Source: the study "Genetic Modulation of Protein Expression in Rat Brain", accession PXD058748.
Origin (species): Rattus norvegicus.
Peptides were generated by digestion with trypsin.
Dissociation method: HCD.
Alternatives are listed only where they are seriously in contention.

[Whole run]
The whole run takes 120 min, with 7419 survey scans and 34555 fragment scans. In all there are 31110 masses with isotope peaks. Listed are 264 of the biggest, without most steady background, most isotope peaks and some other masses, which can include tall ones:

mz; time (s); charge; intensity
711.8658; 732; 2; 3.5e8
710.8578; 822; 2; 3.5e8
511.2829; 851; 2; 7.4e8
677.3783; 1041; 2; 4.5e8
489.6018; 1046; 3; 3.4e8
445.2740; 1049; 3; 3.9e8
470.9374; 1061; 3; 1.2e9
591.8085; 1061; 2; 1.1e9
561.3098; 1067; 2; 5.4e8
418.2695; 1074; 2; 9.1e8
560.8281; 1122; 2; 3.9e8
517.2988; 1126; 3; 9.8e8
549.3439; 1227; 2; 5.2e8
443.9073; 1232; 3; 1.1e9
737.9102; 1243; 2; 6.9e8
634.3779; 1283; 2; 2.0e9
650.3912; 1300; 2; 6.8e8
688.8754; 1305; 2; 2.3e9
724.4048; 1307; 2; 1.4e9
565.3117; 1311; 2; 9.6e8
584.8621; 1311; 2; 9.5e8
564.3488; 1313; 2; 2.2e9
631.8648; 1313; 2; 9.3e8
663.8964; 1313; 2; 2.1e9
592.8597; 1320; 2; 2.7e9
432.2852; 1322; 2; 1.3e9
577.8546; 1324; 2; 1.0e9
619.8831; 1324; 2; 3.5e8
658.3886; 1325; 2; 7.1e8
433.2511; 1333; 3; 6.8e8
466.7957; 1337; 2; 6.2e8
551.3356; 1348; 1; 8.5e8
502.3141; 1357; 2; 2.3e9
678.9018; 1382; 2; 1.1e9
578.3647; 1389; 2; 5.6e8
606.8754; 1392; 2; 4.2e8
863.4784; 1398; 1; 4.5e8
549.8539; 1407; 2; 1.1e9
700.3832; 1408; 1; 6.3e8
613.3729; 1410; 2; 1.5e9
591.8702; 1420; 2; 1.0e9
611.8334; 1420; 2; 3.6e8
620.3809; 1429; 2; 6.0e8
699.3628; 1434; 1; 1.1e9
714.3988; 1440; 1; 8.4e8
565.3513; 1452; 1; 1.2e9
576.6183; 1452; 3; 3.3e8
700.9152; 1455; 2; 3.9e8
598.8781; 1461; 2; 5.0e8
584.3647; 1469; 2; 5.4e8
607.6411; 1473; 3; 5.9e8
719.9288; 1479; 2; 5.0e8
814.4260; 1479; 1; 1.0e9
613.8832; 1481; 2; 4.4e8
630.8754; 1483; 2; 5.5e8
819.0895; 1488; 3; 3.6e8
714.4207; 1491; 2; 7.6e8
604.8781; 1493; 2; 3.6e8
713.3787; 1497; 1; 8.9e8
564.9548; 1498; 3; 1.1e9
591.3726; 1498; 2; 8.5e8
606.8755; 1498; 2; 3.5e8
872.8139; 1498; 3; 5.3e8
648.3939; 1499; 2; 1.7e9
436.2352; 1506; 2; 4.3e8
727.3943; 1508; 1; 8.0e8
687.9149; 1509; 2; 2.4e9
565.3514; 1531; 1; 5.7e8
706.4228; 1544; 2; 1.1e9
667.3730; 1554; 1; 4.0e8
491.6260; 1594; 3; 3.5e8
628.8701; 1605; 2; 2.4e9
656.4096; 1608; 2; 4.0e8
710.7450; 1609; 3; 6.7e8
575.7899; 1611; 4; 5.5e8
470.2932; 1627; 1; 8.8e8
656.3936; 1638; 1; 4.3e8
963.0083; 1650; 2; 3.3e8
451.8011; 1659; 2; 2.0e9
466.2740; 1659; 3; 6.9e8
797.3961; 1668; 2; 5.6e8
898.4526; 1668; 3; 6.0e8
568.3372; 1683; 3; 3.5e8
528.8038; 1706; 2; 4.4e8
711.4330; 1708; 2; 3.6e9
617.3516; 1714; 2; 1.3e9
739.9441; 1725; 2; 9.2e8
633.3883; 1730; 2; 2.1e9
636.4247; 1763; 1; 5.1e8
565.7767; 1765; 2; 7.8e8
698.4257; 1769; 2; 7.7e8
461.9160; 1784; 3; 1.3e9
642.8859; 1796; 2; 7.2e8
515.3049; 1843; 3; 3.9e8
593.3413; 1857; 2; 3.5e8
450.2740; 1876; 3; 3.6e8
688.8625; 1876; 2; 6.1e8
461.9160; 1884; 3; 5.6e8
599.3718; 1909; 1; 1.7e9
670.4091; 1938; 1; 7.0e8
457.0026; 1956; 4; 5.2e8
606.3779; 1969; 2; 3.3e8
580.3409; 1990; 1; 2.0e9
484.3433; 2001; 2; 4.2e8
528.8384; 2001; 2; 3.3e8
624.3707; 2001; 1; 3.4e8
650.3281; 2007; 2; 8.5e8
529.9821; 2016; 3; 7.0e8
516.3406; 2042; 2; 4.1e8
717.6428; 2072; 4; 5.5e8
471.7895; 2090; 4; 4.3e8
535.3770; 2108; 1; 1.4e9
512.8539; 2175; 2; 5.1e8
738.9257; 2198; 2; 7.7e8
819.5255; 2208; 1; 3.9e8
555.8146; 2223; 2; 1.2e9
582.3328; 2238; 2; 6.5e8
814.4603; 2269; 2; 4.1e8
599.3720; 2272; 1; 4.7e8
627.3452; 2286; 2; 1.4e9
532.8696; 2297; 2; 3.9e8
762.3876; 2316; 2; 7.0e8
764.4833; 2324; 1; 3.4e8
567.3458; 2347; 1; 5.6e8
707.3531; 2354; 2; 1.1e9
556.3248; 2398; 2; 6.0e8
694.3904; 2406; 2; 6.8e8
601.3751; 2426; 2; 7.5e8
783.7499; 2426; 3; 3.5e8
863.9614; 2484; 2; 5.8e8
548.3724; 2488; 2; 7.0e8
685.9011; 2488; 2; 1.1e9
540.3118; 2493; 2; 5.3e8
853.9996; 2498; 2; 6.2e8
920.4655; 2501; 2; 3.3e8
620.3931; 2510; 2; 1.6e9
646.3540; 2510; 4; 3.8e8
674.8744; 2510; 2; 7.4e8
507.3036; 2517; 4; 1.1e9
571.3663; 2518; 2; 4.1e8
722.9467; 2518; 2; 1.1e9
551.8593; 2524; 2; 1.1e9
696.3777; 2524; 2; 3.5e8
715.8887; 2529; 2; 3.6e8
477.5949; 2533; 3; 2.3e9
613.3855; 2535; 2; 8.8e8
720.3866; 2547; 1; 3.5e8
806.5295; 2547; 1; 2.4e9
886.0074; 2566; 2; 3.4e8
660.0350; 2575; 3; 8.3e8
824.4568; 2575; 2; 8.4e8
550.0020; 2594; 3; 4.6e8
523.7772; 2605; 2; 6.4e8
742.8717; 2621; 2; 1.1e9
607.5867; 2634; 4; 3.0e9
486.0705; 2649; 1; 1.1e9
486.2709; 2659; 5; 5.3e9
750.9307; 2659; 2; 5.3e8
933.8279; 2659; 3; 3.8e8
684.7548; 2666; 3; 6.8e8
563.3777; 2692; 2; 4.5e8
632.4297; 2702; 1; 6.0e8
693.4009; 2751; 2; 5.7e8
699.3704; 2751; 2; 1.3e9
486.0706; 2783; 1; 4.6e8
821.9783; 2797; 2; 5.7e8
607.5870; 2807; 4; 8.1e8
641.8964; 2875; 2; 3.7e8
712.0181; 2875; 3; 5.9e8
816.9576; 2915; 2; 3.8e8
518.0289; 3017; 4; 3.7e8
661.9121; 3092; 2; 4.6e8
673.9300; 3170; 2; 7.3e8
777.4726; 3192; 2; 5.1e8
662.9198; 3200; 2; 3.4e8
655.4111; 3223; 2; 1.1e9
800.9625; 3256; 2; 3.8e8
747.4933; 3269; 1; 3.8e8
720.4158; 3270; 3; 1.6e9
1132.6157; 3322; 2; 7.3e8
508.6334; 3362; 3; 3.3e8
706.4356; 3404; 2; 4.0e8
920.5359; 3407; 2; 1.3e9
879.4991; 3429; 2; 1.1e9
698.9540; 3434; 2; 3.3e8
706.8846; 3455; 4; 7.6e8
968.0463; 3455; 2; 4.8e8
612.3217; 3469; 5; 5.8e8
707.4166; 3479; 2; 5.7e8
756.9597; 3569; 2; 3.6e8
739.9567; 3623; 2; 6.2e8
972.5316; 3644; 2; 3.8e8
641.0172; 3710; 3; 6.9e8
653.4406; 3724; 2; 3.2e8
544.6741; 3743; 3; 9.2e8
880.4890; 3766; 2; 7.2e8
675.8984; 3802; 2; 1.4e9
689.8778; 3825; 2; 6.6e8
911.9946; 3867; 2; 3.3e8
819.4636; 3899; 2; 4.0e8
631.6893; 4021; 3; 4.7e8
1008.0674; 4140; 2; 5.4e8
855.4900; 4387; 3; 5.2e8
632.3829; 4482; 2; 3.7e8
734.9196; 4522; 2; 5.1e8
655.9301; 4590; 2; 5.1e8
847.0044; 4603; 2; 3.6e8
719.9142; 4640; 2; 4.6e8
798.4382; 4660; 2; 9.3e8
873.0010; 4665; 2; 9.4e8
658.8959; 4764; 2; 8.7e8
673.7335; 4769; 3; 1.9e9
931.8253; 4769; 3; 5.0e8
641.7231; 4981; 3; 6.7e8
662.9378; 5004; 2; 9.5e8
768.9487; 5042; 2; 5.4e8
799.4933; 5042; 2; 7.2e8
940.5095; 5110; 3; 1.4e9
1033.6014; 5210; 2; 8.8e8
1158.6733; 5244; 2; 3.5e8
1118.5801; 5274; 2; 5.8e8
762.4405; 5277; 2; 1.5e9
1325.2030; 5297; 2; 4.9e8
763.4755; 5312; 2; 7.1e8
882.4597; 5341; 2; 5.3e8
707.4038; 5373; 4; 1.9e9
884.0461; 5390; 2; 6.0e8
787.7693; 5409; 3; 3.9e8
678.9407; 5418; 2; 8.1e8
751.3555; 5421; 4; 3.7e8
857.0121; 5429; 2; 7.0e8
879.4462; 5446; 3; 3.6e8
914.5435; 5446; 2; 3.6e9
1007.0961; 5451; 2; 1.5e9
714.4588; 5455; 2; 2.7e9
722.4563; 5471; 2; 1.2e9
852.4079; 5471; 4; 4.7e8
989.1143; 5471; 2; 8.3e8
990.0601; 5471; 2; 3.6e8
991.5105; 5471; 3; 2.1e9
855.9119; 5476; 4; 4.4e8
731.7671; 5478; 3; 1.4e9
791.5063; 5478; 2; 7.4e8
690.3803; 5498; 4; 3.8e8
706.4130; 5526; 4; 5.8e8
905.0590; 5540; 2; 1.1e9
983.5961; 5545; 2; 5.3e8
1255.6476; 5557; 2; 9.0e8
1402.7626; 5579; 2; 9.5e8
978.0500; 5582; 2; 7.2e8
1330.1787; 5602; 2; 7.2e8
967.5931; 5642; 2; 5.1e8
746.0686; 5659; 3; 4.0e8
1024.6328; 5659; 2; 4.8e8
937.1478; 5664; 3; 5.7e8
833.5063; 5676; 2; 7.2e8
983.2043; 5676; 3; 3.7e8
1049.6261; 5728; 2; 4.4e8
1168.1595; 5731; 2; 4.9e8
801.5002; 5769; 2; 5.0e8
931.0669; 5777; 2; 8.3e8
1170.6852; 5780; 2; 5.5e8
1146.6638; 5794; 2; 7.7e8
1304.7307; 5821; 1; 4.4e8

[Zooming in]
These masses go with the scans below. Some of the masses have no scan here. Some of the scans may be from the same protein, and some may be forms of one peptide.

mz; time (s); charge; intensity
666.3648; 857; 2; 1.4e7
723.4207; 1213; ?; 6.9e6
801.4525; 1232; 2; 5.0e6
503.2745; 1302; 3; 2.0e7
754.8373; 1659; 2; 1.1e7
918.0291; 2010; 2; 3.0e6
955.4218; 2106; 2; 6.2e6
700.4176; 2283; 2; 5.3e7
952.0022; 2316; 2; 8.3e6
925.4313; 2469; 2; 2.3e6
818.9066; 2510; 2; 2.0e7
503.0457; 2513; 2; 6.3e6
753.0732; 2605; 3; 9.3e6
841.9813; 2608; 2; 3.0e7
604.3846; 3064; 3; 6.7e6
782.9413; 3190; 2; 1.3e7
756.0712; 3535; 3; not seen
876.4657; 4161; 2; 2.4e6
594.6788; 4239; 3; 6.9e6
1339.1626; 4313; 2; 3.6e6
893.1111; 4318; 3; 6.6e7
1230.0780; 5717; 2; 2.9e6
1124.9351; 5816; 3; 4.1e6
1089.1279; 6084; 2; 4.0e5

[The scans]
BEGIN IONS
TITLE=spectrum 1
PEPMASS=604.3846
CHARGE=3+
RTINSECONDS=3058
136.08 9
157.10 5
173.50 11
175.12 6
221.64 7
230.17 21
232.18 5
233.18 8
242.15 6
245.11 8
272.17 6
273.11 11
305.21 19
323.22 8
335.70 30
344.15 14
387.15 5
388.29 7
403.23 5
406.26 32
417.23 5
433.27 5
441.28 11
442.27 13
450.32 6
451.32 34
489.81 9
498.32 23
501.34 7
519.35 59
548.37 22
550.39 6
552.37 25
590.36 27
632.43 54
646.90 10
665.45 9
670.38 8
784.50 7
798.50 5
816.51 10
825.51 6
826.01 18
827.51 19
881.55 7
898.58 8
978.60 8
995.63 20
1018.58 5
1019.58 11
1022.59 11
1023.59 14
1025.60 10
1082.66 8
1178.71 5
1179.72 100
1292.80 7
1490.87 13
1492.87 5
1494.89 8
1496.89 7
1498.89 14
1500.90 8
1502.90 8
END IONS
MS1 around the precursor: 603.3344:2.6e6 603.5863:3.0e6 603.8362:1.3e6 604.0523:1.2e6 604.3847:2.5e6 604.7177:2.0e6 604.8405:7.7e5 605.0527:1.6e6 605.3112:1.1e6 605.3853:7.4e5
Fragment ions:
tag ion: 305.21
b1: 406.26
y5-NH3^2: 441.28
y1: 451.32
y6-NH3^2: 489.81
y6^2: 498.32
b2-H2O: 501.34
b2: 519.35
y2: 548.37
y8^2: 590.36
b3: 632.43
y9^2: 646.90
y4-NH3: 784.50
b5-H2O: 798.50
b5: 816.51
y5-NH3: 881.55
y5: 898.58
y6-NH3: 978.60
y6: 995.63
y7: 1082.66
y8: 1179.72
y9: 1292.80
Call: [TMTpro]-TLIPSPPPRPK[TMTpro]
Confidence: 0.99
Source protein: ADP-ribosylation factor-binding protein GGA3 (Gga3, A0A0G2JV04)

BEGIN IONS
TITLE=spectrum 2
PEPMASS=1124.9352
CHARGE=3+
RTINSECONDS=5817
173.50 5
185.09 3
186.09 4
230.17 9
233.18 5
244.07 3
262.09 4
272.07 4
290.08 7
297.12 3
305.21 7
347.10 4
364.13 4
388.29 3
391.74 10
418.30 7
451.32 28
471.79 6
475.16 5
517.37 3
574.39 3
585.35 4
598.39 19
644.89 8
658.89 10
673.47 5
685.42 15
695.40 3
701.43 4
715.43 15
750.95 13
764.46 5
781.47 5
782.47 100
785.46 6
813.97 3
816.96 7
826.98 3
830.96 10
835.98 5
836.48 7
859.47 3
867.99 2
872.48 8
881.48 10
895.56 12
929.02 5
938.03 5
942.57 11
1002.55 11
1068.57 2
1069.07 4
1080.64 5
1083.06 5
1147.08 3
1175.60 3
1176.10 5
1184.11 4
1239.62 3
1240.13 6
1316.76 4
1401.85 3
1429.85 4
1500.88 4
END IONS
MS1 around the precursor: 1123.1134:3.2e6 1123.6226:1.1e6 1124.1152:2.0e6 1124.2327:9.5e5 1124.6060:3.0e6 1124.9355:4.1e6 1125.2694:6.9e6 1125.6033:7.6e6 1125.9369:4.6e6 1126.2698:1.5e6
Fragment ions:
PS internal: 185.09
GQ internal: 186.09
C[Carbamidomethyl]T-H2O internal: 244.07
C[Carbamidomethyl]T internal: 262.09
EC[Carbamidomethyl]-H2O internal: 272.07
EC[Carbamidomethyl] internal: 290.08
tag ion: 305.21
C[Carbamidomethyl]EG internal: 347.10
y4^2: 391.74
b1: 418.30
y1: 451.32
b6^2: 471.79
C[Carbamidomethyl]EGQ internal: 475.16
b2: 517.37
b8^2: 585.35
y2: 598.39
b9^2: 658.89
b3: 673.47
y3: 685.42
b10^2: 715.43
b11^2: 750.95
y4-H2O: 764.46
y4: 782.47
b12^2: 830.96
b13-H2O^2: 872.48
b13^2: 881.48
y5: 895.56
b14-H2O^2: 929.02
b14^2: 938.03
b6: 942.57
b15^2: 1002.55
y7: 1080.64
b17^2: 1147.08
b18^2: 1175.60
b18^2 iso1: 1176.10
b19^2: 1239.62
b19^2 iso1: 1240.13
b9: 1316.76
a10: 1401.85
b10: 1429.85
b11: 1500.88
Call: [TMTpro]-LVRPGDINFLAC[Carbamidomethyl]TLEC[Carbamidomethyl]EGQLPSFK[TMTpro]
Confidence: 0.99
Source protein: Proenkephalin-A (Penk, P04094)

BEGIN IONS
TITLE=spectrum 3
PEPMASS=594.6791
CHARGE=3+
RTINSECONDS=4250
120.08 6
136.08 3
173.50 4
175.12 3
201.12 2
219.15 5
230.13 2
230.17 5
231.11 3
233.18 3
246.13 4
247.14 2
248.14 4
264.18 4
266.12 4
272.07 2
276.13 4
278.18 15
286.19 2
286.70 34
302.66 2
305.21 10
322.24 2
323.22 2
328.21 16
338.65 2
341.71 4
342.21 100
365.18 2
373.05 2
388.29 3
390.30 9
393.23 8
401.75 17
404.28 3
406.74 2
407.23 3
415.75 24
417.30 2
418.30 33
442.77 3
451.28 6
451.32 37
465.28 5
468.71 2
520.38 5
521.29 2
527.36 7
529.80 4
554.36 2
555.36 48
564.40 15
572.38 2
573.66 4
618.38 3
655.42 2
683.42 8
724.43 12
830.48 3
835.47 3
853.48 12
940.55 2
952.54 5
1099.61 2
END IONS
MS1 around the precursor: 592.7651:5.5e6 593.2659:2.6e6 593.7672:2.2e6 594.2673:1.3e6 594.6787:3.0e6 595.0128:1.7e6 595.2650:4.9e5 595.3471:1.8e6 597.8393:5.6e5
Fragment ions:
immonium F: 120.08
FV-CO internal: 219.15
FV internal: 247.14
QF-CO internal: 248.14
HQ internal: 266.12
QF internal: 276.13
b2^2: 278.18
tag ion: 305.21
b3^2: 342.21
a1: 390.30
b4-H2O^2: 406.74
b4-NH3^2: 407.23
b4^2: 415.75
b1: 418.30
y1: 451.32
b5^2: 465.28
b6-NH3^2: 521.29
a2: 527.36
b6^2: 529.80
b2: 555.36
y2: 564.40
a3: 655.42
b3: 683.42
y3: 724.43
b4: 830.48
y4-H2O: 835.47
y4: 853.48
y5: 952.54
y6: 1099.61
Call: [TMTpro]-IHQFVEC[Carbamidomethyl]LK[TMTpro]
Confidence: 0.99
Source protein: Monoacylglycerol lipase ABHD6 (Abhd6, Q5XI64)

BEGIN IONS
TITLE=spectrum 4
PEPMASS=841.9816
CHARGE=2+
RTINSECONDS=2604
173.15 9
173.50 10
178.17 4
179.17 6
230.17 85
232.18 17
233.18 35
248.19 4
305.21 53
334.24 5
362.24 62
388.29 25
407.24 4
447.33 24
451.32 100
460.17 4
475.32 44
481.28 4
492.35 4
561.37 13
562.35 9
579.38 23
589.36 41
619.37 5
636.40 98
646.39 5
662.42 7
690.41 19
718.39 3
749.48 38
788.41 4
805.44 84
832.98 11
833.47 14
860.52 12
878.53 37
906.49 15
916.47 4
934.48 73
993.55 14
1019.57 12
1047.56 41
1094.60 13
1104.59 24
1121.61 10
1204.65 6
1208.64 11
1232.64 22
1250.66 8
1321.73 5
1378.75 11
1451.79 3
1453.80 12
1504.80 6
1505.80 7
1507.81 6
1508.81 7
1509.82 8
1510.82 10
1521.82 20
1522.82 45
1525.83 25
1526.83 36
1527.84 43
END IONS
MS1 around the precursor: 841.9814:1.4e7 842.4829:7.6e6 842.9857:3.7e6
Fragment ions:
tag ion: 305.21
a1: 334.24
b1: 362.24
a2: 447.33
y1: 451.32
NTDE internal: 460.17
b2: 475.32
a3: 561.37
y2-NH3: 562.35
y2: 579.38
b3: 589.36
y3-NH3: 619.37
y3: 636.40
a4: 662.42
b4: 690.41
y4: 749.48
b5-NH3: 788.41
b5: 805.44
p-H2O^2: 832.98
p-NH3^2: 833.47
y5-H2O: 860.52
y5: 878.53
a6: 906.49
b6-H2O: 916.47
b6: 934.48
y6: 993.55
a7: 1019.57
b7: 1047.56
y7: 1094.60
b8: 1104.59
a9: 1204.65
y8: 1208.64
b9: 1232.64
y9: 1321.73
Call: [TMTpro]-GLNTDELGQK[TMTpro]
Confidence: 0.99
Source protein: Spartin (Spart, E9PT90)

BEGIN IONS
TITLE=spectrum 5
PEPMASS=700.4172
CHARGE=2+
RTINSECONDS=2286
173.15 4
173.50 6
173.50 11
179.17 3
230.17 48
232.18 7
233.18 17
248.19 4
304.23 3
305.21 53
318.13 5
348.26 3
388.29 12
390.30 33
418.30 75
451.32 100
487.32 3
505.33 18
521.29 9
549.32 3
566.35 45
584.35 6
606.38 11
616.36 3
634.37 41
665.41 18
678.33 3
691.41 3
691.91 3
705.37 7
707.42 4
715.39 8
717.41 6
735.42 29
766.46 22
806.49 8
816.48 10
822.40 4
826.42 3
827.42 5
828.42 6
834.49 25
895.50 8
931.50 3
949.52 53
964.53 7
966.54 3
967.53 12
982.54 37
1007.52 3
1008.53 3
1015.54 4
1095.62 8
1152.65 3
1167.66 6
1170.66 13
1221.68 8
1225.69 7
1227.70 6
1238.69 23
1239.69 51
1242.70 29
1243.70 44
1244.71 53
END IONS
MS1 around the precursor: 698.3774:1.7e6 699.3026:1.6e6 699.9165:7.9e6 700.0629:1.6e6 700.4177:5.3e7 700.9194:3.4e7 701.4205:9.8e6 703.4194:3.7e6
Fragment ions:
tag ion: 305.21
SET internal: 318.13
a1: 390.30
b1: 418.30
y1: 451.32
b2-H2O: 487.32
b2: 505.33
y2-NH3: 549.32
y2: 566.35
a3: 606.38
b3-H2O: 616.36
b3: 634.37
y3: 665.41
p-H2O^2: 691.41
p-H2O^2 iso1: 691.91
a4: 707.42
b4-H2O: 717.41
b4: 735.42
y4: 766.46
a5: 806.49
b5-H2O: 816.48
b5: 834.49
y5: 895.50
b6-H2O: 931.50
b6: 949.52
y6-H2O: 964.53
y6: 982.54
Call: [TMTpro]-LSETVDK[TMTpro]
Confidence: 0.99
Source protein: Liprin-alpha-3 (Ppfia3, Q91Z79)

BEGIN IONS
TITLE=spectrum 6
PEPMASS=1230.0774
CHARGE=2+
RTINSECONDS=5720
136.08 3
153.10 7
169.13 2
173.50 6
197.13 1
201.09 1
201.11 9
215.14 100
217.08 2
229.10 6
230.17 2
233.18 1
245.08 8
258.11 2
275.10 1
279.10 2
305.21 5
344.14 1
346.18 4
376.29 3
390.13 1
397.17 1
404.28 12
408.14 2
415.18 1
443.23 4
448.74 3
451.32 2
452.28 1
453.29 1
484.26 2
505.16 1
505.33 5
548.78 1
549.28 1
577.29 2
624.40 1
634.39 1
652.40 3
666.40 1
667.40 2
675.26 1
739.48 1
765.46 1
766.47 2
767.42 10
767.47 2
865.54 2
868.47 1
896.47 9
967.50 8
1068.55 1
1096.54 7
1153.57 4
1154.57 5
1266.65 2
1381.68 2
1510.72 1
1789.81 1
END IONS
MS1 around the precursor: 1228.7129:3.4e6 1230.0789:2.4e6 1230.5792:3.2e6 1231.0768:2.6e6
Fragment ions:
immonium Y: 136.08
y2-H2O: 197.13
EA internal: 201.09
PM-CO internal: 201.11
y2: 215.14
DE-CO internal: 217.08
PM internal: 229.10
DE internal: 245.08
AEG internal: 258.11
YD internal: 279.10
tag ion: 305.21
DEV internal: 344.14
y3: 346.18
a1: 376.29
DEY-H2O internal: 390.13
b1: 404.28
DEY internal: 408.14
EGLD internal: 415.18
y4: 443.23
b2: 505.33
a3: 624.40
b3-H2O: 634.39
b3: 652.40
b4: 767.42
a5: 868.47
b5: 896.47
b6: 967.50
a7: 1068.55
b7: 1096.54
b8: 1153.57
b8 iso1: 1154.57
b9: 1266.65
b10: 1381.68
b11: 1510.72
Call: [TMTpro]-VTFDEAEGLDEYDEVPMPV
Confidence: 0.99
Source protein: Band 3 anion transport protein (Slc4a1, P23562)

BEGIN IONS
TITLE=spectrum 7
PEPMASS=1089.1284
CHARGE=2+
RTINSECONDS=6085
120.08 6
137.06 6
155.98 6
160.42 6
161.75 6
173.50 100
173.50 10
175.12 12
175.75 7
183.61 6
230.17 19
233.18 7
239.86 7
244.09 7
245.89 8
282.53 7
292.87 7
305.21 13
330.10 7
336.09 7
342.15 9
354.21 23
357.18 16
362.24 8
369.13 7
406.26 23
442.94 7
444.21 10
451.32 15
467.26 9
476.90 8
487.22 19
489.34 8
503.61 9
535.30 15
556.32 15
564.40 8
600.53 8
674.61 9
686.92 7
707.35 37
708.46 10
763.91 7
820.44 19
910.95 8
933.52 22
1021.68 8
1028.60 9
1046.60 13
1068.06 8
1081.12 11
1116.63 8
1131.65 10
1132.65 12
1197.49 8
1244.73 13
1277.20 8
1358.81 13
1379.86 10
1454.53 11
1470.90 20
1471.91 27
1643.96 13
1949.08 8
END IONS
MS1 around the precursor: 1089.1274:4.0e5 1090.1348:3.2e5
Fragment ions:
y1: 175.12
tag ion: 305.21
y3-NH3: 354.21
b1: 406.26
b2: 535.30
y5: 556.32
b4: 707.35
b5: 820.44
b6: 933.52
b7-H2O: 1028.60
b7: 1046.60
y10: 1131.65
y10 iso1: 1132.65
y11: 1244.73
y13: 1470.90
y13 iso1: 1471.91
Call: [TMTpro]-TEGDLLLSVLLYGQPVR
Confidence: 0.99
Source protein: RING-type E3 ubiquitin transferase (Trim3, G3V8D6)

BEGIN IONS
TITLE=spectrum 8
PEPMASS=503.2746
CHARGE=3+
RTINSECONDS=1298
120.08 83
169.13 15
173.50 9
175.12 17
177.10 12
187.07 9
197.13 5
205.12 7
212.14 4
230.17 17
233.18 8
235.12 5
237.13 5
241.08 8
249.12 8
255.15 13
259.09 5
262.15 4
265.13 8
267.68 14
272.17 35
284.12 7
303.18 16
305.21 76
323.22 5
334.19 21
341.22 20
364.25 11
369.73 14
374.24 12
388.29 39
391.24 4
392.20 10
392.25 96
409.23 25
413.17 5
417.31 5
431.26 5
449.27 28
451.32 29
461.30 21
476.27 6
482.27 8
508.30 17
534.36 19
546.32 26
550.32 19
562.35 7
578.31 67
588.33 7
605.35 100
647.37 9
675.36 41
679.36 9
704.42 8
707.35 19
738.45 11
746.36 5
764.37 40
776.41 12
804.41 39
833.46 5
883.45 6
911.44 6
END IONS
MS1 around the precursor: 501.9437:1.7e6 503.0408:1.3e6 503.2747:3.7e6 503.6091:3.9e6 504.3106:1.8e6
Fragment ions:
VP-CO internal: 169.13
y1: 175.12
GE internal: 187.07
VP internal: 197.13
y3^2: 205.12
HP internal: 235.12
VH internal: 237.13
EE-H2O internal: 241.08
y2-NH3: 255.15
EE internal: 259.09
y2: 272.17
PGE internal: 284.12
y5^2: 303.18
tag ion: 305.21
PVH internal: 334.19
a1: 364.25
y3-NH3: 392.20
b1: 392.25
y3: 409.23
PGEE internal: 413.17
a2: 461.30
y4: 508.30
b3: 546.32
y5-NH3: 588.33
y5: 605.35
a4: 647.37
b4: 675.36
y6: 704.42
a5: 776.41
b5: 804.41
y7: 833.46
Call: [TMTpro]-SPGEEVPVHPR
Confidence: 0.90
Source protein: SH2B adapter protein 1 (Sh2b1, A6I963)

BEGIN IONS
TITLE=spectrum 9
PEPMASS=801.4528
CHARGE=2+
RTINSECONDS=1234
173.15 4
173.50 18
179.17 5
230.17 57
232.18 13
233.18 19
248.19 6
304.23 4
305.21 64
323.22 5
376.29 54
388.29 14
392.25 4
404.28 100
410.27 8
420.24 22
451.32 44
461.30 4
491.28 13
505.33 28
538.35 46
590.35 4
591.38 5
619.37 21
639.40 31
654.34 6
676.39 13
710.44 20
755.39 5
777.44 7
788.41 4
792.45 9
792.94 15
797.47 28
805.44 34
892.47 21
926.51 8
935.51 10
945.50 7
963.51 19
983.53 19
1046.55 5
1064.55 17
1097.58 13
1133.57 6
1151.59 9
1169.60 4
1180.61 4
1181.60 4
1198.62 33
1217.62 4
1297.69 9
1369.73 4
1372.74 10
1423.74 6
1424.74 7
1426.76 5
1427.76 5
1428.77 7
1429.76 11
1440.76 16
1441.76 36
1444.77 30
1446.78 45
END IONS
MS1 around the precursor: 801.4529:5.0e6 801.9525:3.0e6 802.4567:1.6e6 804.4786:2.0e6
Fragment ions:
tag ion: 305.21
a1: 376.29
b1: 404.28
y1: 451.32
b2: 505.33
y2: 538.35
a3: 591.38
b3: 619.37
y3: 639.40
b4: 676.39
y4: 710.44
a5: 777.44
b5-NH3: 788.41
p-H2O^2: 792.45
p-NH3^2: 792.94
y5: 797.47
b5: 805.44
b6: 892.47
y6: 926.51
a7: 935.51
b7-H2O: 945.50
b7: 963.51
y7: 983.53
b8-H2O: 1046.55
b8: 1064.55
y8: 1097.58
b9-H2O: 1133.57
b9: 1151.59
y9-H2O: 1180.61
y9-NH3: 1181.60
y9: 1198.62
Call: [TMTpro]-VTNGESATSK[TMTpro]
Confidence: 0.99
Source protein: DmX-like protein 1 (Dmxl1, A0A8I5ZU67)

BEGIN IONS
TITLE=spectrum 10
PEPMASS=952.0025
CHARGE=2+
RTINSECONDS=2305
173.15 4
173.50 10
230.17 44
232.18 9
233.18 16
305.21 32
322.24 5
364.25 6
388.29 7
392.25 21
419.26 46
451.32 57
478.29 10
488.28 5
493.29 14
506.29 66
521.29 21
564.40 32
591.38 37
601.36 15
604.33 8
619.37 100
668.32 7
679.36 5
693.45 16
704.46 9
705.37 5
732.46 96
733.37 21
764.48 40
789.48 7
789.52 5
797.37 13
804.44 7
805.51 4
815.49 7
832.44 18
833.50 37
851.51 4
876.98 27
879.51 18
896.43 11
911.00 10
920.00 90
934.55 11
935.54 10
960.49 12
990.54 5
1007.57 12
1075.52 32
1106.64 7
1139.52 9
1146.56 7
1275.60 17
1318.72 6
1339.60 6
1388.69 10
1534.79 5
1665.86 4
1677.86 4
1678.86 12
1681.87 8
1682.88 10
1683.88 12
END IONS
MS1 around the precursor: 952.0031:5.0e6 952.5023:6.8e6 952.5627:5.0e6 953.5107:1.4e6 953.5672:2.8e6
Fragment ions:
tag ion: 305.21
a1: 364.25
b1: 392.25
y1: 451.32
a2: 493.29
b2: 521.29
y2: 564.40
b3-CH4SO: 604.33
b3: 668.32
y3: 693.45
b4-CH4SO: 733.37
y4: 764.48
b4: 797.37
b5-CH4SO: 832.44
y5: 879.51
b5: 896.43
p-CH4SO^2: 920.00
b6-CH4SO: 960.49
y6-NH3: 990.54
y6: 1007.57
b7-CH4SO: 1075.52
y7: 1106.64
b7: 1139.52
b8-CH4SO: 1146.56
b9-CH4SO: 1275.60
y9-CH4SO: 1318.72
b9: 1339.60
b10-CH4SO: 1388.69
Call: [TMTpro]-SEM[Oxidation]EVQDAELK[TMTpro]
Confidence: 0.99
Source protein: Proliferation-associated protein 2G4 (Pa2g4, Q6AYD3)

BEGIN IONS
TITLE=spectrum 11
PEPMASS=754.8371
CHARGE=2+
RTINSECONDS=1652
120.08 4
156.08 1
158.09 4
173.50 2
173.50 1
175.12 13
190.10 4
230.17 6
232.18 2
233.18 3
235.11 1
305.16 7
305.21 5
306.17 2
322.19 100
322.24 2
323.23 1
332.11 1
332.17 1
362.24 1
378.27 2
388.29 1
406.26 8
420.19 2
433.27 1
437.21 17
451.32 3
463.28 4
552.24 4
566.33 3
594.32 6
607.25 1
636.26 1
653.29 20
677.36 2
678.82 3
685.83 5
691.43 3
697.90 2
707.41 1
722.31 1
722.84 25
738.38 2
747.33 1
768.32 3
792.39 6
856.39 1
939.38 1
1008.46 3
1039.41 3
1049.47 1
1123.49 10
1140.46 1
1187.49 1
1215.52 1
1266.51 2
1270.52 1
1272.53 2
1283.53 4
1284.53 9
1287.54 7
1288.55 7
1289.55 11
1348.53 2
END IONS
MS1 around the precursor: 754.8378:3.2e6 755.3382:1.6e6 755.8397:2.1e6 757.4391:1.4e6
Fragment ions:
immonium F: 120.08
y1-NH3: 158.09
y1: 175.12
y2-NH3: 305.16
tag ion: 305.21
y2: 322.19
DTD internal: 332.11
a1: 378.27
b1: 406.26
y3-NH3: 420.19
y3: 437.21
b2: 463.28
y4: 552.24
a3: 566.33
b3: 594.32
y5-NH3: 636.26
y5: 653.29
b4-CH4SO: 677.36
p-CH4SO^2: 722.84
y6: 768.32
b5-CH4SO: 792.39
b5: 856.39
b7-CH4SO: 1008.46
y9-CH4SO: 1039.41
b8-CH4SO: 1123.49
b8: 1187.49
Call: [TMTpro]-TGMM[Oxidation]DTDDFR
Confidence: 0.95
Source protein: Actinin, alpha 1 (Actn1, Q6T487)

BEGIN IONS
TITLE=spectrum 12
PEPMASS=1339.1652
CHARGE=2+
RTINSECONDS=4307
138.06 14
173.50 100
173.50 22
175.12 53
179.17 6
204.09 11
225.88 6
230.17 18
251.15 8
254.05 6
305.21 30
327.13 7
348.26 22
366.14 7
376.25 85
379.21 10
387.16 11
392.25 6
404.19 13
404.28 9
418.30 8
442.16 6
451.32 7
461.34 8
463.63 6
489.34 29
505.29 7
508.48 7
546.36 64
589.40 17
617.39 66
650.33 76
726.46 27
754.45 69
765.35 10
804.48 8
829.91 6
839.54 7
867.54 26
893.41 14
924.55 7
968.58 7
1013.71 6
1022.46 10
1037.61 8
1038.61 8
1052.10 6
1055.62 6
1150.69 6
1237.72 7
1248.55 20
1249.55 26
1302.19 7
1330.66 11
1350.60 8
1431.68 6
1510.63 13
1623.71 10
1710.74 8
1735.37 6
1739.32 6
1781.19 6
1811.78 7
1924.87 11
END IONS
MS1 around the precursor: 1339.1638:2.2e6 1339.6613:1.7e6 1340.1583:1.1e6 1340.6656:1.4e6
Fragment ions:
y1: 175.12
HL internal: 251.15
tag ion: 305.21
a1: 348.26
b1: 376.25
LGAH internal: 379.21
y3-NH3: 387.16
y3: 404.19
a2: 461.34
b2: 489.34
b3: 546.36
a4: 589.40
b4: 617.39
y5: 650.33
a5: 726.46
b5: 754.45
y6: 765.35
a6: 839.54
b6: 867.54
y7: 893.41
b7: 968.58
y8: 1022.46
b8-H2O: 1037.61
b8-H2O iso1: 1038.61
b8: 1055.62
b9-H2O: 1150.69
y10: 1248.55
y10 iso1: 1249.55
p-NH3^2: 1330.66
Call: [TMTpro]-ALGAHLTSIC[Carbamidomethyl]TPEEQDFVNDR
Confidence: 0.99
Source protein: Brevican core protein (Bcan, P55068)

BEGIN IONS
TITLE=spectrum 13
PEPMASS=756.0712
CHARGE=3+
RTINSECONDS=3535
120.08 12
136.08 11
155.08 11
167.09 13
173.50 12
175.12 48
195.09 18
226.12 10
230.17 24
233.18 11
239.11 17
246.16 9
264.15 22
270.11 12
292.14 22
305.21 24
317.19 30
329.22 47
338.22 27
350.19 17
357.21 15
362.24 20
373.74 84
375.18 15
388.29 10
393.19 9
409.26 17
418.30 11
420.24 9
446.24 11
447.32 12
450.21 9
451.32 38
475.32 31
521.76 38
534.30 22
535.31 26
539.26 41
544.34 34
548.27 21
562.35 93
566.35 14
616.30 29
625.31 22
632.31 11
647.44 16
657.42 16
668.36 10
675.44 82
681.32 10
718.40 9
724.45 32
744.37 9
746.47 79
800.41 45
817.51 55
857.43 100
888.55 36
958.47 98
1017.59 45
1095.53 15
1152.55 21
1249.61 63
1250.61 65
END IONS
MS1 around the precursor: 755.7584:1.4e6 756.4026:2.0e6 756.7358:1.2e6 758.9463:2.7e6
Fragment ions:
PG internal: 155.08
GH-CO internal: 167.09
y1: 175.12
GH internal: 195.09
GPA internal: 226.12
HT internal: 239.11
y2: 246.16
PGH internal: 292.14
tag ion: 305.21
y3: 317.19
b1: 362.24
PGHT internal: 393.19
y4: 446.24
a2: 447.32
PGHTG internal: 450.21
b2: 475.32
y10-H2O^2: 539.26
b3-H2O: 544.34
y10^2: 548.27
b3: 562.35
y12-H2O^2: 616.30
y12^2: 625.31
y5: 632.31
a4: 647.44
b4-H2O: 657.42
b4: 675.44
b5: 746.47
y7: 800.41
b6: 817.51
y8: 857.43
b7: 888.55
y9: 958.47
b8: 1017.59
y10: 1095.53
y11: 1152.55
y12: 1249.61
y12 iso1: 1250.61
Call: [TMTpro]-GISIAAAEPGHTGPAWEAAR
Confidence: 0.99
Source protein: Spartin (Spart, E9PT90)

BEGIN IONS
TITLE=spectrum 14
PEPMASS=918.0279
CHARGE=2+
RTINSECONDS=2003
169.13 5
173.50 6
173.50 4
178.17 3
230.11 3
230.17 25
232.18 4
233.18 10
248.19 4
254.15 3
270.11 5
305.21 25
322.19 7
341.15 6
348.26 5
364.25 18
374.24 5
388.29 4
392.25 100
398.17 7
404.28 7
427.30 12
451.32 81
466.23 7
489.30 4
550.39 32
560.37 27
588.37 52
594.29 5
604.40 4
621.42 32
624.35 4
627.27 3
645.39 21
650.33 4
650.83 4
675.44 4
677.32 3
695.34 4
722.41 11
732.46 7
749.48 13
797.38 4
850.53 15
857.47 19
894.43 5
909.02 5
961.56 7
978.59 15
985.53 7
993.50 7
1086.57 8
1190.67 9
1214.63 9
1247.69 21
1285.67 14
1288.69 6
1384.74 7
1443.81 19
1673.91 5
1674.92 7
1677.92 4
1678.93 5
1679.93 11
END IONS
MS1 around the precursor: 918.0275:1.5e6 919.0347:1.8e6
Fragment ions:
QT internal: 230.11
PVG internal: 254.15
GPD internal: 270.11
tag ion: 305.21
PDQ internal: 341.15
a1: 364.25
b1: 392.25
GPDQ internal: 398.17
y1: 451.32
PVGPD internal: 466.23
b2: 489.30
y2: 550.39
a3: 560.37
b3: 588.37
PVGPDQ internal: 594.29
y3-NH3: 604.40
y3: 621.42
y9^2: 624.35
b4: 645.39
y11^2: 722.41
y4-NH3: 732.46
y4: 749.48
y5: 850.53
b6: 857.47
p-H2O^2: 909.02
y6-NH3: 961.56
y6: 978.59
b7: 985.53
b8: 1086.57
y8: 1190.67
b9: 1214.63
y9: 1247.69
b10: 1285.67
b11: 1384.74
y11: 1443.81
Call: [TMTpro]-SPVGPDQTQAVK[TMTpro]
Confidence: 0.99
Source protein: Phosphatidylinositol-specific phospholipase C, X domain containing 2 (Plcxd2, A0ABK0LE24)

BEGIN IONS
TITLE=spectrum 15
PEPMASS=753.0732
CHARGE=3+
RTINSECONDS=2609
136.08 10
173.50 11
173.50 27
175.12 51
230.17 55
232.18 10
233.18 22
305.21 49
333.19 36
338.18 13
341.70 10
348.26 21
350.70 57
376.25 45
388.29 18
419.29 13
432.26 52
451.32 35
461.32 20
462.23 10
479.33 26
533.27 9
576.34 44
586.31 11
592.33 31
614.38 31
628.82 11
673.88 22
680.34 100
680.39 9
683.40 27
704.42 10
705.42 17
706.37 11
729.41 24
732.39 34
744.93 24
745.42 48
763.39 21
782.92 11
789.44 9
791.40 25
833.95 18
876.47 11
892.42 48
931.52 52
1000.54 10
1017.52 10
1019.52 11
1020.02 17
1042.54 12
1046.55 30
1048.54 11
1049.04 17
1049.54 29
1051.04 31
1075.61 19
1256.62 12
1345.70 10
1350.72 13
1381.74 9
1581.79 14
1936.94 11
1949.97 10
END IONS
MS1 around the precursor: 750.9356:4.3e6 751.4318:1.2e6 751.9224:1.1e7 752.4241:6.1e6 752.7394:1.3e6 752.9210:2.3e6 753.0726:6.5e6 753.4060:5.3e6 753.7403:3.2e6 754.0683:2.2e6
Fragment ions:
y1: 175.12
tag ion: 305.21
y3: 333.19
a1: 348.26
b1: 376.25
y4: 462.23
y5: 533.27
b3: 592.33
y6: 680.34
b8^2: 683.40
b4: 706.37
b5: 763.39
b10^2: 789.44
b6: 876.47
y8: 892.42
y10: 1381.74
Call: [TMTpro]-ATDNGLGK[TMTpro]PDFAEASR
Confidence: 0.99
Source protein: Potassium voltage-gated channel subfamily A member 6 (Kcna6, P17659)

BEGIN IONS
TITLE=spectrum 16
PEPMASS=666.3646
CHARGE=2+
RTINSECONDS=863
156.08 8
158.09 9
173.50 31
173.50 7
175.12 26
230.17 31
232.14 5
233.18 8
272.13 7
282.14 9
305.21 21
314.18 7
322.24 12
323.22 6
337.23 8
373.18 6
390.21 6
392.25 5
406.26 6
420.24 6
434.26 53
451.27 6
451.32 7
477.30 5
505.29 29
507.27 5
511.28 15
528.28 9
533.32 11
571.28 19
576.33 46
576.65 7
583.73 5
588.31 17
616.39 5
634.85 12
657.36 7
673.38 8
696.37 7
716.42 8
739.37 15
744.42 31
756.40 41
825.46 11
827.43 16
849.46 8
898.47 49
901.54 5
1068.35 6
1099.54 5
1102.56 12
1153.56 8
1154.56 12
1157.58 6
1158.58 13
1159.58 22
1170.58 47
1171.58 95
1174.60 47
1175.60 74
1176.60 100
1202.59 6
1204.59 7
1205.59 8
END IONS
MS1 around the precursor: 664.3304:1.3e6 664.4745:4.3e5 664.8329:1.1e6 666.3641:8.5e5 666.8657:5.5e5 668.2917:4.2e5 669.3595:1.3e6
Fragment ions:
y1-NH3: 158.09
y1: 175.12
y2: 232.14
y3-NH3: 272.13
tag ion: 305.21
y4-NH3: 373.18
y4: 390.21
a1: 406.26
b1: 434.26
a2: 477.30
b2: 505.29
y6-NH3: 571.28
b3: 576.33
y6: 588.31
p-H2O^2: 657.36
b4: 673.38
a5: 716.42
y8-NH3: 739.37
b5: 744.42
y8: 756.40
y9: 827.43
y10: 898.47
Call: [TMTpro]-EAAPAPTTGGR
Confidence: 0.99
Source protein: Similar to human chromosome 1 open reading frame 52 (C2h1orf52, A0A8I6AL75)

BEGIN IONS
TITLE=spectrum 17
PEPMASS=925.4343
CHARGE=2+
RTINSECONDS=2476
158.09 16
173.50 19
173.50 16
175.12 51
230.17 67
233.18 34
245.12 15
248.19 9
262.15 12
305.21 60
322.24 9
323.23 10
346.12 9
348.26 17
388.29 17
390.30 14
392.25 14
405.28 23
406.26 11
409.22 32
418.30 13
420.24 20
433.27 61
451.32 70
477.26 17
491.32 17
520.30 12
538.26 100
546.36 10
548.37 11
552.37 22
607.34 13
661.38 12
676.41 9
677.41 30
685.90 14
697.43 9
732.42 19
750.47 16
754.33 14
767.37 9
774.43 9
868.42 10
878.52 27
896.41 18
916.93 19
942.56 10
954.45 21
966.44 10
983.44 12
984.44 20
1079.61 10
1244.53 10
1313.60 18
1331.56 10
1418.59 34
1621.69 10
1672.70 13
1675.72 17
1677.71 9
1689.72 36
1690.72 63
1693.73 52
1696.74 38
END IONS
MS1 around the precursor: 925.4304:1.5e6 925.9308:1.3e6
Fragment ions:
y1-NH3: 158.09
y1: 175.12
y2-NH3: 245.12
y2: 262.15
tag ion: 305.21
TDE internal: 346.12
a1: 405.28
y3: 409.22
b1: 433.27
b2: 520.30
y4: 538.26
b3: 607.34
y6: 754.33
b4: 767.37
a5: 868.42
b5: 896.41
y8: 954.45
b6: 983.44
Call: [TMTpro]-QSSC[Carbamidomethyl]ESITDEFSR
Confidence: 0.99
Source protein: A-kinase anchor protein SPHKAP (Sphkap, P0C6C0)

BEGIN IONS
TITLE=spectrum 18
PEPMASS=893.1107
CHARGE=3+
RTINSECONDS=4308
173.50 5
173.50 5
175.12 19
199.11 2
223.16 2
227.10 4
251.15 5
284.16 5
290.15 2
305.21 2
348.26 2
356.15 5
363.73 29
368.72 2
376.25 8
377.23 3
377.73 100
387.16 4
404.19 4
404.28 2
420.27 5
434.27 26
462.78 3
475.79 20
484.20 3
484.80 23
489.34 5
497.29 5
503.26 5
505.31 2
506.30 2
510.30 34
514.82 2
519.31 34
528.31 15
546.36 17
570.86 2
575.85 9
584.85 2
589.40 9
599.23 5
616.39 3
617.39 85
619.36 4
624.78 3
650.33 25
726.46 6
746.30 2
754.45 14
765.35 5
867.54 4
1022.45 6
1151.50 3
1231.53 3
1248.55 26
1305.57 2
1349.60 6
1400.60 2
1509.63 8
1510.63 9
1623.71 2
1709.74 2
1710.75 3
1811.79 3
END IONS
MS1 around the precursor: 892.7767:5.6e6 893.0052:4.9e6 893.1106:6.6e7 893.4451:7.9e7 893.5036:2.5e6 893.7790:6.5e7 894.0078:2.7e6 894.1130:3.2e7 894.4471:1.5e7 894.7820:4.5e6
Same neutral mass as scan 12, at another charge and at about the same time. The peaks in common include scan 12's b5, b6, y1, y3, y5, y6, y8 and y10.
Fragment ions:
y1: 175.12
TP internal: 199.11
HL-CO internal: 223.16
PE internal: 227.10
HL internal: 251.15
y2: 290.15
tag ion: 305.21
a1: 348.26
PEE internal: 356.15
b5-H2O^2: 368.72
b1: 376.25
b5^2: 377.73
y3-NH3: 387.16
y3: 404.19
b6^2: 434.27
b7-H2O^2: 475.79
PEEQ internal: 484.20
b7^2: 484.80
b2: 489.34
y4: 503.26
b8-H2O^2: 519.31
b8^2: 528.31
b3: 546.36
b9-H2O^2: 575.85
b9^2: 584.85
a4: 589.40
PEEQD internal: 599.23
b4: 617.39
y10^2: 624.78
y5: 650.33
a5: 726.46
PEEQDF internal: 746.30
b5: 754.45
y6: 765.35
b6: 867.54
y8: 1022.45
y9: 1151.50
y10-NH3: 1231.53
y10: 1248.55
y11: 1349.60
y12: 1509.63
y12 iso1: 1510.63
y14: 1709.74
y14 iso1: 1710.75
Call: [TMTpro]-ALGAHLTSIC[Carbamidomethyl]TPEEQDFVNDR
Confidence: 0.99
Source protein: Brevican core protein (Bcan, P55068)

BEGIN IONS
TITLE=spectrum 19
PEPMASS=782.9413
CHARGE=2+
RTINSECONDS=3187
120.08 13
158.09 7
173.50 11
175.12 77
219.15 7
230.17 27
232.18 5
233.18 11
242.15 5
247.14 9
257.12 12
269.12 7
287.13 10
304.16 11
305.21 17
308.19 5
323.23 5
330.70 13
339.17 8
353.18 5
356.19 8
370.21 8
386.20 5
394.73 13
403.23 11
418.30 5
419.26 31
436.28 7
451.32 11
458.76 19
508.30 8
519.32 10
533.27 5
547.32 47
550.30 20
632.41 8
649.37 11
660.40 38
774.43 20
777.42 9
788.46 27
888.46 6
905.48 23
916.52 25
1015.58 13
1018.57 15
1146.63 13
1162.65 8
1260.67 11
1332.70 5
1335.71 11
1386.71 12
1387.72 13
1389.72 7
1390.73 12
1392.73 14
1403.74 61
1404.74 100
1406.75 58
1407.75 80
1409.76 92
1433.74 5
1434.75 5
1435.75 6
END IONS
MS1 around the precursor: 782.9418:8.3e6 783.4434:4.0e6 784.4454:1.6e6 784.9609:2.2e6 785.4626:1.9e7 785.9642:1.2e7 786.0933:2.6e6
Fragment ions:
immonium F: 120.08
y1-NH3: 158.09
y1: 175.12
y2-NH3: 287.13
y2: 304.16
tag ion: 305.21
QQV internal: 356.19
QIQ internal: 370.21
y3-NH3: 386.20
y3: 403.23
b1: 419.26
a2: 519.32
y4-NH3: 533.27
b2: 547.32
y4: 550.30
a3: 632.41
y5: 649.37
b3: 660.40
p-NH3^2: 774.43
y6: 777.42
b4: 788.46
y7-NH3: 888.46
y7: 905.48
b5: 916.52
b6: 1015.58
y8: 1018.57
y9: 1146.63
b7: 1162.65
Call: [TMTpro]-NQIQQVFVER
Confidence: 0.99
Source protein: non-specific serine/threonine protein kinase (Mast3, A0A8I6A5R8)

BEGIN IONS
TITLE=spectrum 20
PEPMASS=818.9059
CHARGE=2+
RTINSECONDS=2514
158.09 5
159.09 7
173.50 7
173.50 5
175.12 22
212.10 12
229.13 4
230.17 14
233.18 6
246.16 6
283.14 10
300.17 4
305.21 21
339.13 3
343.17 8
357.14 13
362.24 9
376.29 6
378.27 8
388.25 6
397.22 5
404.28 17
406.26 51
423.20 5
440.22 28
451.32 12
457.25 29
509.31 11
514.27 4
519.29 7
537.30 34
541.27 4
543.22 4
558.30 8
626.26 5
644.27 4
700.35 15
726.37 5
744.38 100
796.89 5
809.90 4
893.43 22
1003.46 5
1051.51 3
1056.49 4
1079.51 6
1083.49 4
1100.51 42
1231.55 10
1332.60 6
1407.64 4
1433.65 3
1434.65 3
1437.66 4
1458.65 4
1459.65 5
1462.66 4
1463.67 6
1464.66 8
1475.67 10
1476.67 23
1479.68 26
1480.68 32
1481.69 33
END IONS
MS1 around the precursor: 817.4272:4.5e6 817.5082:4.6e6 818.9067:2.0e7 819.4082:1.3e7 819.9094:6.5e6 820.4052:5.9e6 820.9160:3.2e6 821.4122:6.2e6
Fragment ions:
y1-NH3: 158.09
immonium W: 159.09
y1: 175.12
PN internal: 212.10
y2-NH3: 229.13
y2: 246.16
PNA internal: 283.14
tag ion: 305.21
y3-NH3: 343.17
PGSD internal: 357.14
a1: 378.27
b1: 406.26
y4-NH3: 440.22
y4: 457.25
a2: 509.31
b2-H2O: 519.29
b2: 537.30
y5-NH3: 541.27
PGSDW internal: 543.22
y5: 558.30
PGSDWT internal: 644.27
y6-H2O: 726.37
y6: 744.38
p-H2O^2: 809.90
b6: 893.43
y9: 1003.46
b7: 1079.51
y10-NH3: 1083.49
y10: 1100.51
y11: 1231.55
Call: [TMTpro]-TMPGSDWTPNAR
Confidence: 0.99
Source protein: Methionine--tRNA ligase, cytoplasmic (Mars1, D3Z941)

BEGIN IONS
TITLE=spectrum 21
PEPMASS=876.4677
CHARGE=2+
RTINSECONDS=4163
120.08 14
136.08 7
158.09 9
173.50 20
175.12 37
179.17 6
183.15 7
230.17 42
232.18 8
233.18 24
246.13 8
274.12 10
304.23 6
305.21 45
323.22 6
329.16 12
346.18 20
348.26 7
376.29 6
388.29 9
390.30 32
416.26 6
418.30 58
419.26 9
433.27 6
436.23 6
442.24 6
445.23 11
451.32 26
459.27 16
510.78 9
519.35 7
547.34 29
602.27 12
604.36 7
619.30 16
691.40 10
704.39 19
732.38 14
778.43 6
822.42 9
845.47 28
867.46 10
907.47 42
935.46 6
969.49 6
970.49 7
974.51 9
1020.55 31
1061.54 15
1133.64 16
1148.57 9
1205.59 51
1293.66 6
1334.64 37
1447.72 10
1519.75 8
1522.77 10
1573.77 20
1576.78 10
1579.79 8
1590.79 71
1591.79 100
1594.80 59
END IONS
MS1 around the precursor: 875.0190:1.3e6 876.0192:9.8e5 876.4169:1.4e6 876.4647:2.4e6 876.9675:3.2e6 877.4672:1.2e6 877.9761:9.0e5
Fragment ions:
y1-NH3: 158.09
y1: 175.12
IC[Carbamidomethyl]-CO internal: 246.13
IC[Carbamidomethyl] internal: 274.12
tag ion: 305.21
y4-NH3: 329.16
y4: 346.18
a1: 390.30
b1: 418.30
y5-NH3: 442.24
y5: 459.27
a2: 519.35
b2: 547.34
y6-NH3: 602.27
b3: 604.36
y6: 619.30
b4: 691.40
y7: 732.38
b5: 778.43
y8: 845.47
p-H2O^2: 867.46
b6: 907.47
y9: 974.51
b7: 1020.55
y10: 1061.54
b8: 1133.64
y11: 1148.57
y12: 1205.59
b9: 1293.66
y13: 1334.64
Call: [TMTpro]-LEGSSEIIC[Carbamidomethyl]LGGGR
Confidence: 0.99
Source protein: CUB and sushi domain-containing protein 3 (Csmd3, A0A8I6A4X5)

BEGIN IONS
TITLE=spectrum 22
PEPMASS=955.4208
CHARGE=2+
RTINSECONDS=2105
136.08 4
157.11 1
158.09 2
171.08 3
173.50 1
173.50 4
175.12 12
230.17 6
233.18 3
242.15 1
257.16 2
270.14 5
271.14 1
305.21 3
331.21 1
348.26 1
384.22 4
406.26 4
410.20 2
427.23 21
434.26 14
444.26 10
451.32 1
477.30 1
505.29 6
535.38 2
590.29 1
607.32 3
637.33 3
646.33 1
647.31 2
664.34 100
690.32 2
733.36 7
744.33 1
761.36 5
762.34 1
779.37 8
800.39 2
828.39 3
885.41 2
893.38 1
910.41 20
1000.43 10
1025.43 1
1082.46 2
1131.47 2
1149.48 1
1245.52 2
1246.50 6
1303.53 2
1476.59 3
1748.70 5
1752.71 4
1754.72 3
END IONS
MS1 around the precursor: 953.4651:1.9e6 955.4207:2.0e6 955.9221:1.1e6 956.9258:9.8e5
Fragment ions:
immonium Y: 136.08
y1-H2O: 157.11
y1-NH3: 158.09
P[Oxidation]G internal: 171.08
y1: 175.12
y2-NH3: 257.16
P[Oxidation]GV internal: 270.14
tag ion: 305.21
y3: 331.21
a1: 406.26
y4-NH3: 427.23
b1: 434.26
y4: 444.26
a2: 477.30
b2: 505.29
y5-NH3: 590.29
y5: 607.32
a3: 637.33
b3-H2O: 647.31
y6: 664.34
y7-H2O: 761.36
y7-NH3: 762.34
y7: 779.37
a4: 800.39
b4: 828.39
b5: 885.41
y8-NH3: 893.38
y8: 910.41
b6: 1000.43
y9: 1025.43
y10: 1082.46
b7: 1131.47
y11: 1245.52
b8: 1246.50
b9: 1303.53
y13: 1476.59
Call: [TMTpro]-EAC[Carbamidomethyl]YGDMDGYP[Oxidation]GVR
Confidence: 0.99
Source protein: Brevican core protein (Bcan, P55068)

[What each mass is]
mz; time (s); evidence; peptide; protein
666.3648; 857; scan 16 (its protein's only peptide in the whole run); [TMTpro]-EAAPAPTTGGR; C2h1orf52 (rests on one peptide)
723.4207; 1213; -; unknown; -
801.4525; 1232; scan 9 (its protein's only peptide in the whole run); [TMTpro]-VTNGESATSK[TMTpro]; Dmxl1 (rests on one peptide)
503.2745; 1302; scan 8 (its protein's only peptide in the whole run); [TMTpro]-SPGEEVPVHPR; Sh2b1 (rests on one peptide)
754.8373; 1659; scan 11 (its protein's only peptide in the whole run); [TMTpro]-TGMM[Oxidation]DTDDFR; Actn1 (rests on one peptide)
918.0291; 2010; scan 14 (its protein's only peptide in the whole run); [TMTpro]-SPVGPDQTQAVK[TMTpro]; Plcxd2 (rests on one peptide)
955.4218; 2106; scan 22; [TMTpro]-EAC[Carbamidomethyl]YGDMDGYP[Oxidation]GVR; Bcan
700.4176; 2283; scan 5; [TMTpro]-LSETVDK[TMTpro]; Ppfia3
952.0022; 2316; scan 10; [TMTpro]-SEM[Oxidation]EVQDAELK[TMTpro]; Pa2g4
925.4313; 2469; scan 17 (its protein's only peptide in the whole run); [TMTpro]-QSSC[Carbamidomethyl]ESITDEFSR; Sphkap (rests on one peptide)
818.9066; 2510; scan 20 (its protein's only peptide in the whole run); [TMTpro]-TMPGSDWTPNAR; Mars1 (rests on one peptide)
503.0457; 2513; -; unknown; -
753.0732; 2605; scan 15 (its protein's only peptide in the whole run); [TMTpro]-ATDNGLGK[TMTpro]PDFAEASR; Kcna6 (rests on one peptide)
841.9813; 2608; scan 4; [TMTpro]-GLNTDELGQK[TMTpro]; Spart
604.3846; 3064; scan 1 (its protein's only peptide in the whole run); [TMTpro]-TLIPSPPPRPK[TMTpro]; Gga3 (rests on one peptide)
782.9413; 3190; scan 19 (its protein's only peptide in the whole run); [TMTpro]-NQIQQVFVER; Mast3 (rests on one peptide)
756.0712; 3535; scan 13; [TMTpro]-GISIAAAEPGHTGPAWEAAR; Spart
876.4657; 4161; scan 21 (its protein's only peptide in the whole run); [TMTpro]-LEGSSEIIC[Carbamidomethyl]LGGGR; Csmd3 (rests on one peptide)
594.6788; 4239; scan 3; [TMTpro]-IHQFVEC[Carbamidomethyl]LK[TMTpro]; Abhd6
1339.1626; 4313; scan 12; [TMTpro]-ALGAHLTSIC[Carbamidomethyl]TPEEQDFVNDR; Bcan
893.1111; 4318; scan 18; [TMTpro]-ALGAHLTSIC[Carbamidomethyl]TPEEQDFVNDR; Bcan
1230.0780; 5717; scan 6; [TMTpro]-VTFDEAEGLDEYDEVPMPV; Slc4a1
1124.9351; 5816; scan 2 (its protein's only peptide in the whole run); [TMTpro]-LVRPGDINFLAC[Carbamidomethyl]TLEC[Carbamidomethyl]EGQLPSFK[TMTpro]; Penk (rests on one peptide)
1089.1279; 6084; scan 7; [TMTpro]-TEGDLLLSVLLYGQPVR; Trim3

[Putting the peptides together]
- Scans 4 and 13: 2 peptides of Spartin (Spart, E9PT90). These scans cover residues 38-47 and 64-83 of its 682 residues.
- Scans 12, 18 and 22: 2 peptides of Brevican core protein (Bcan, P55068). These scans cover residues 221-234 and 694-714 of its 883 residues.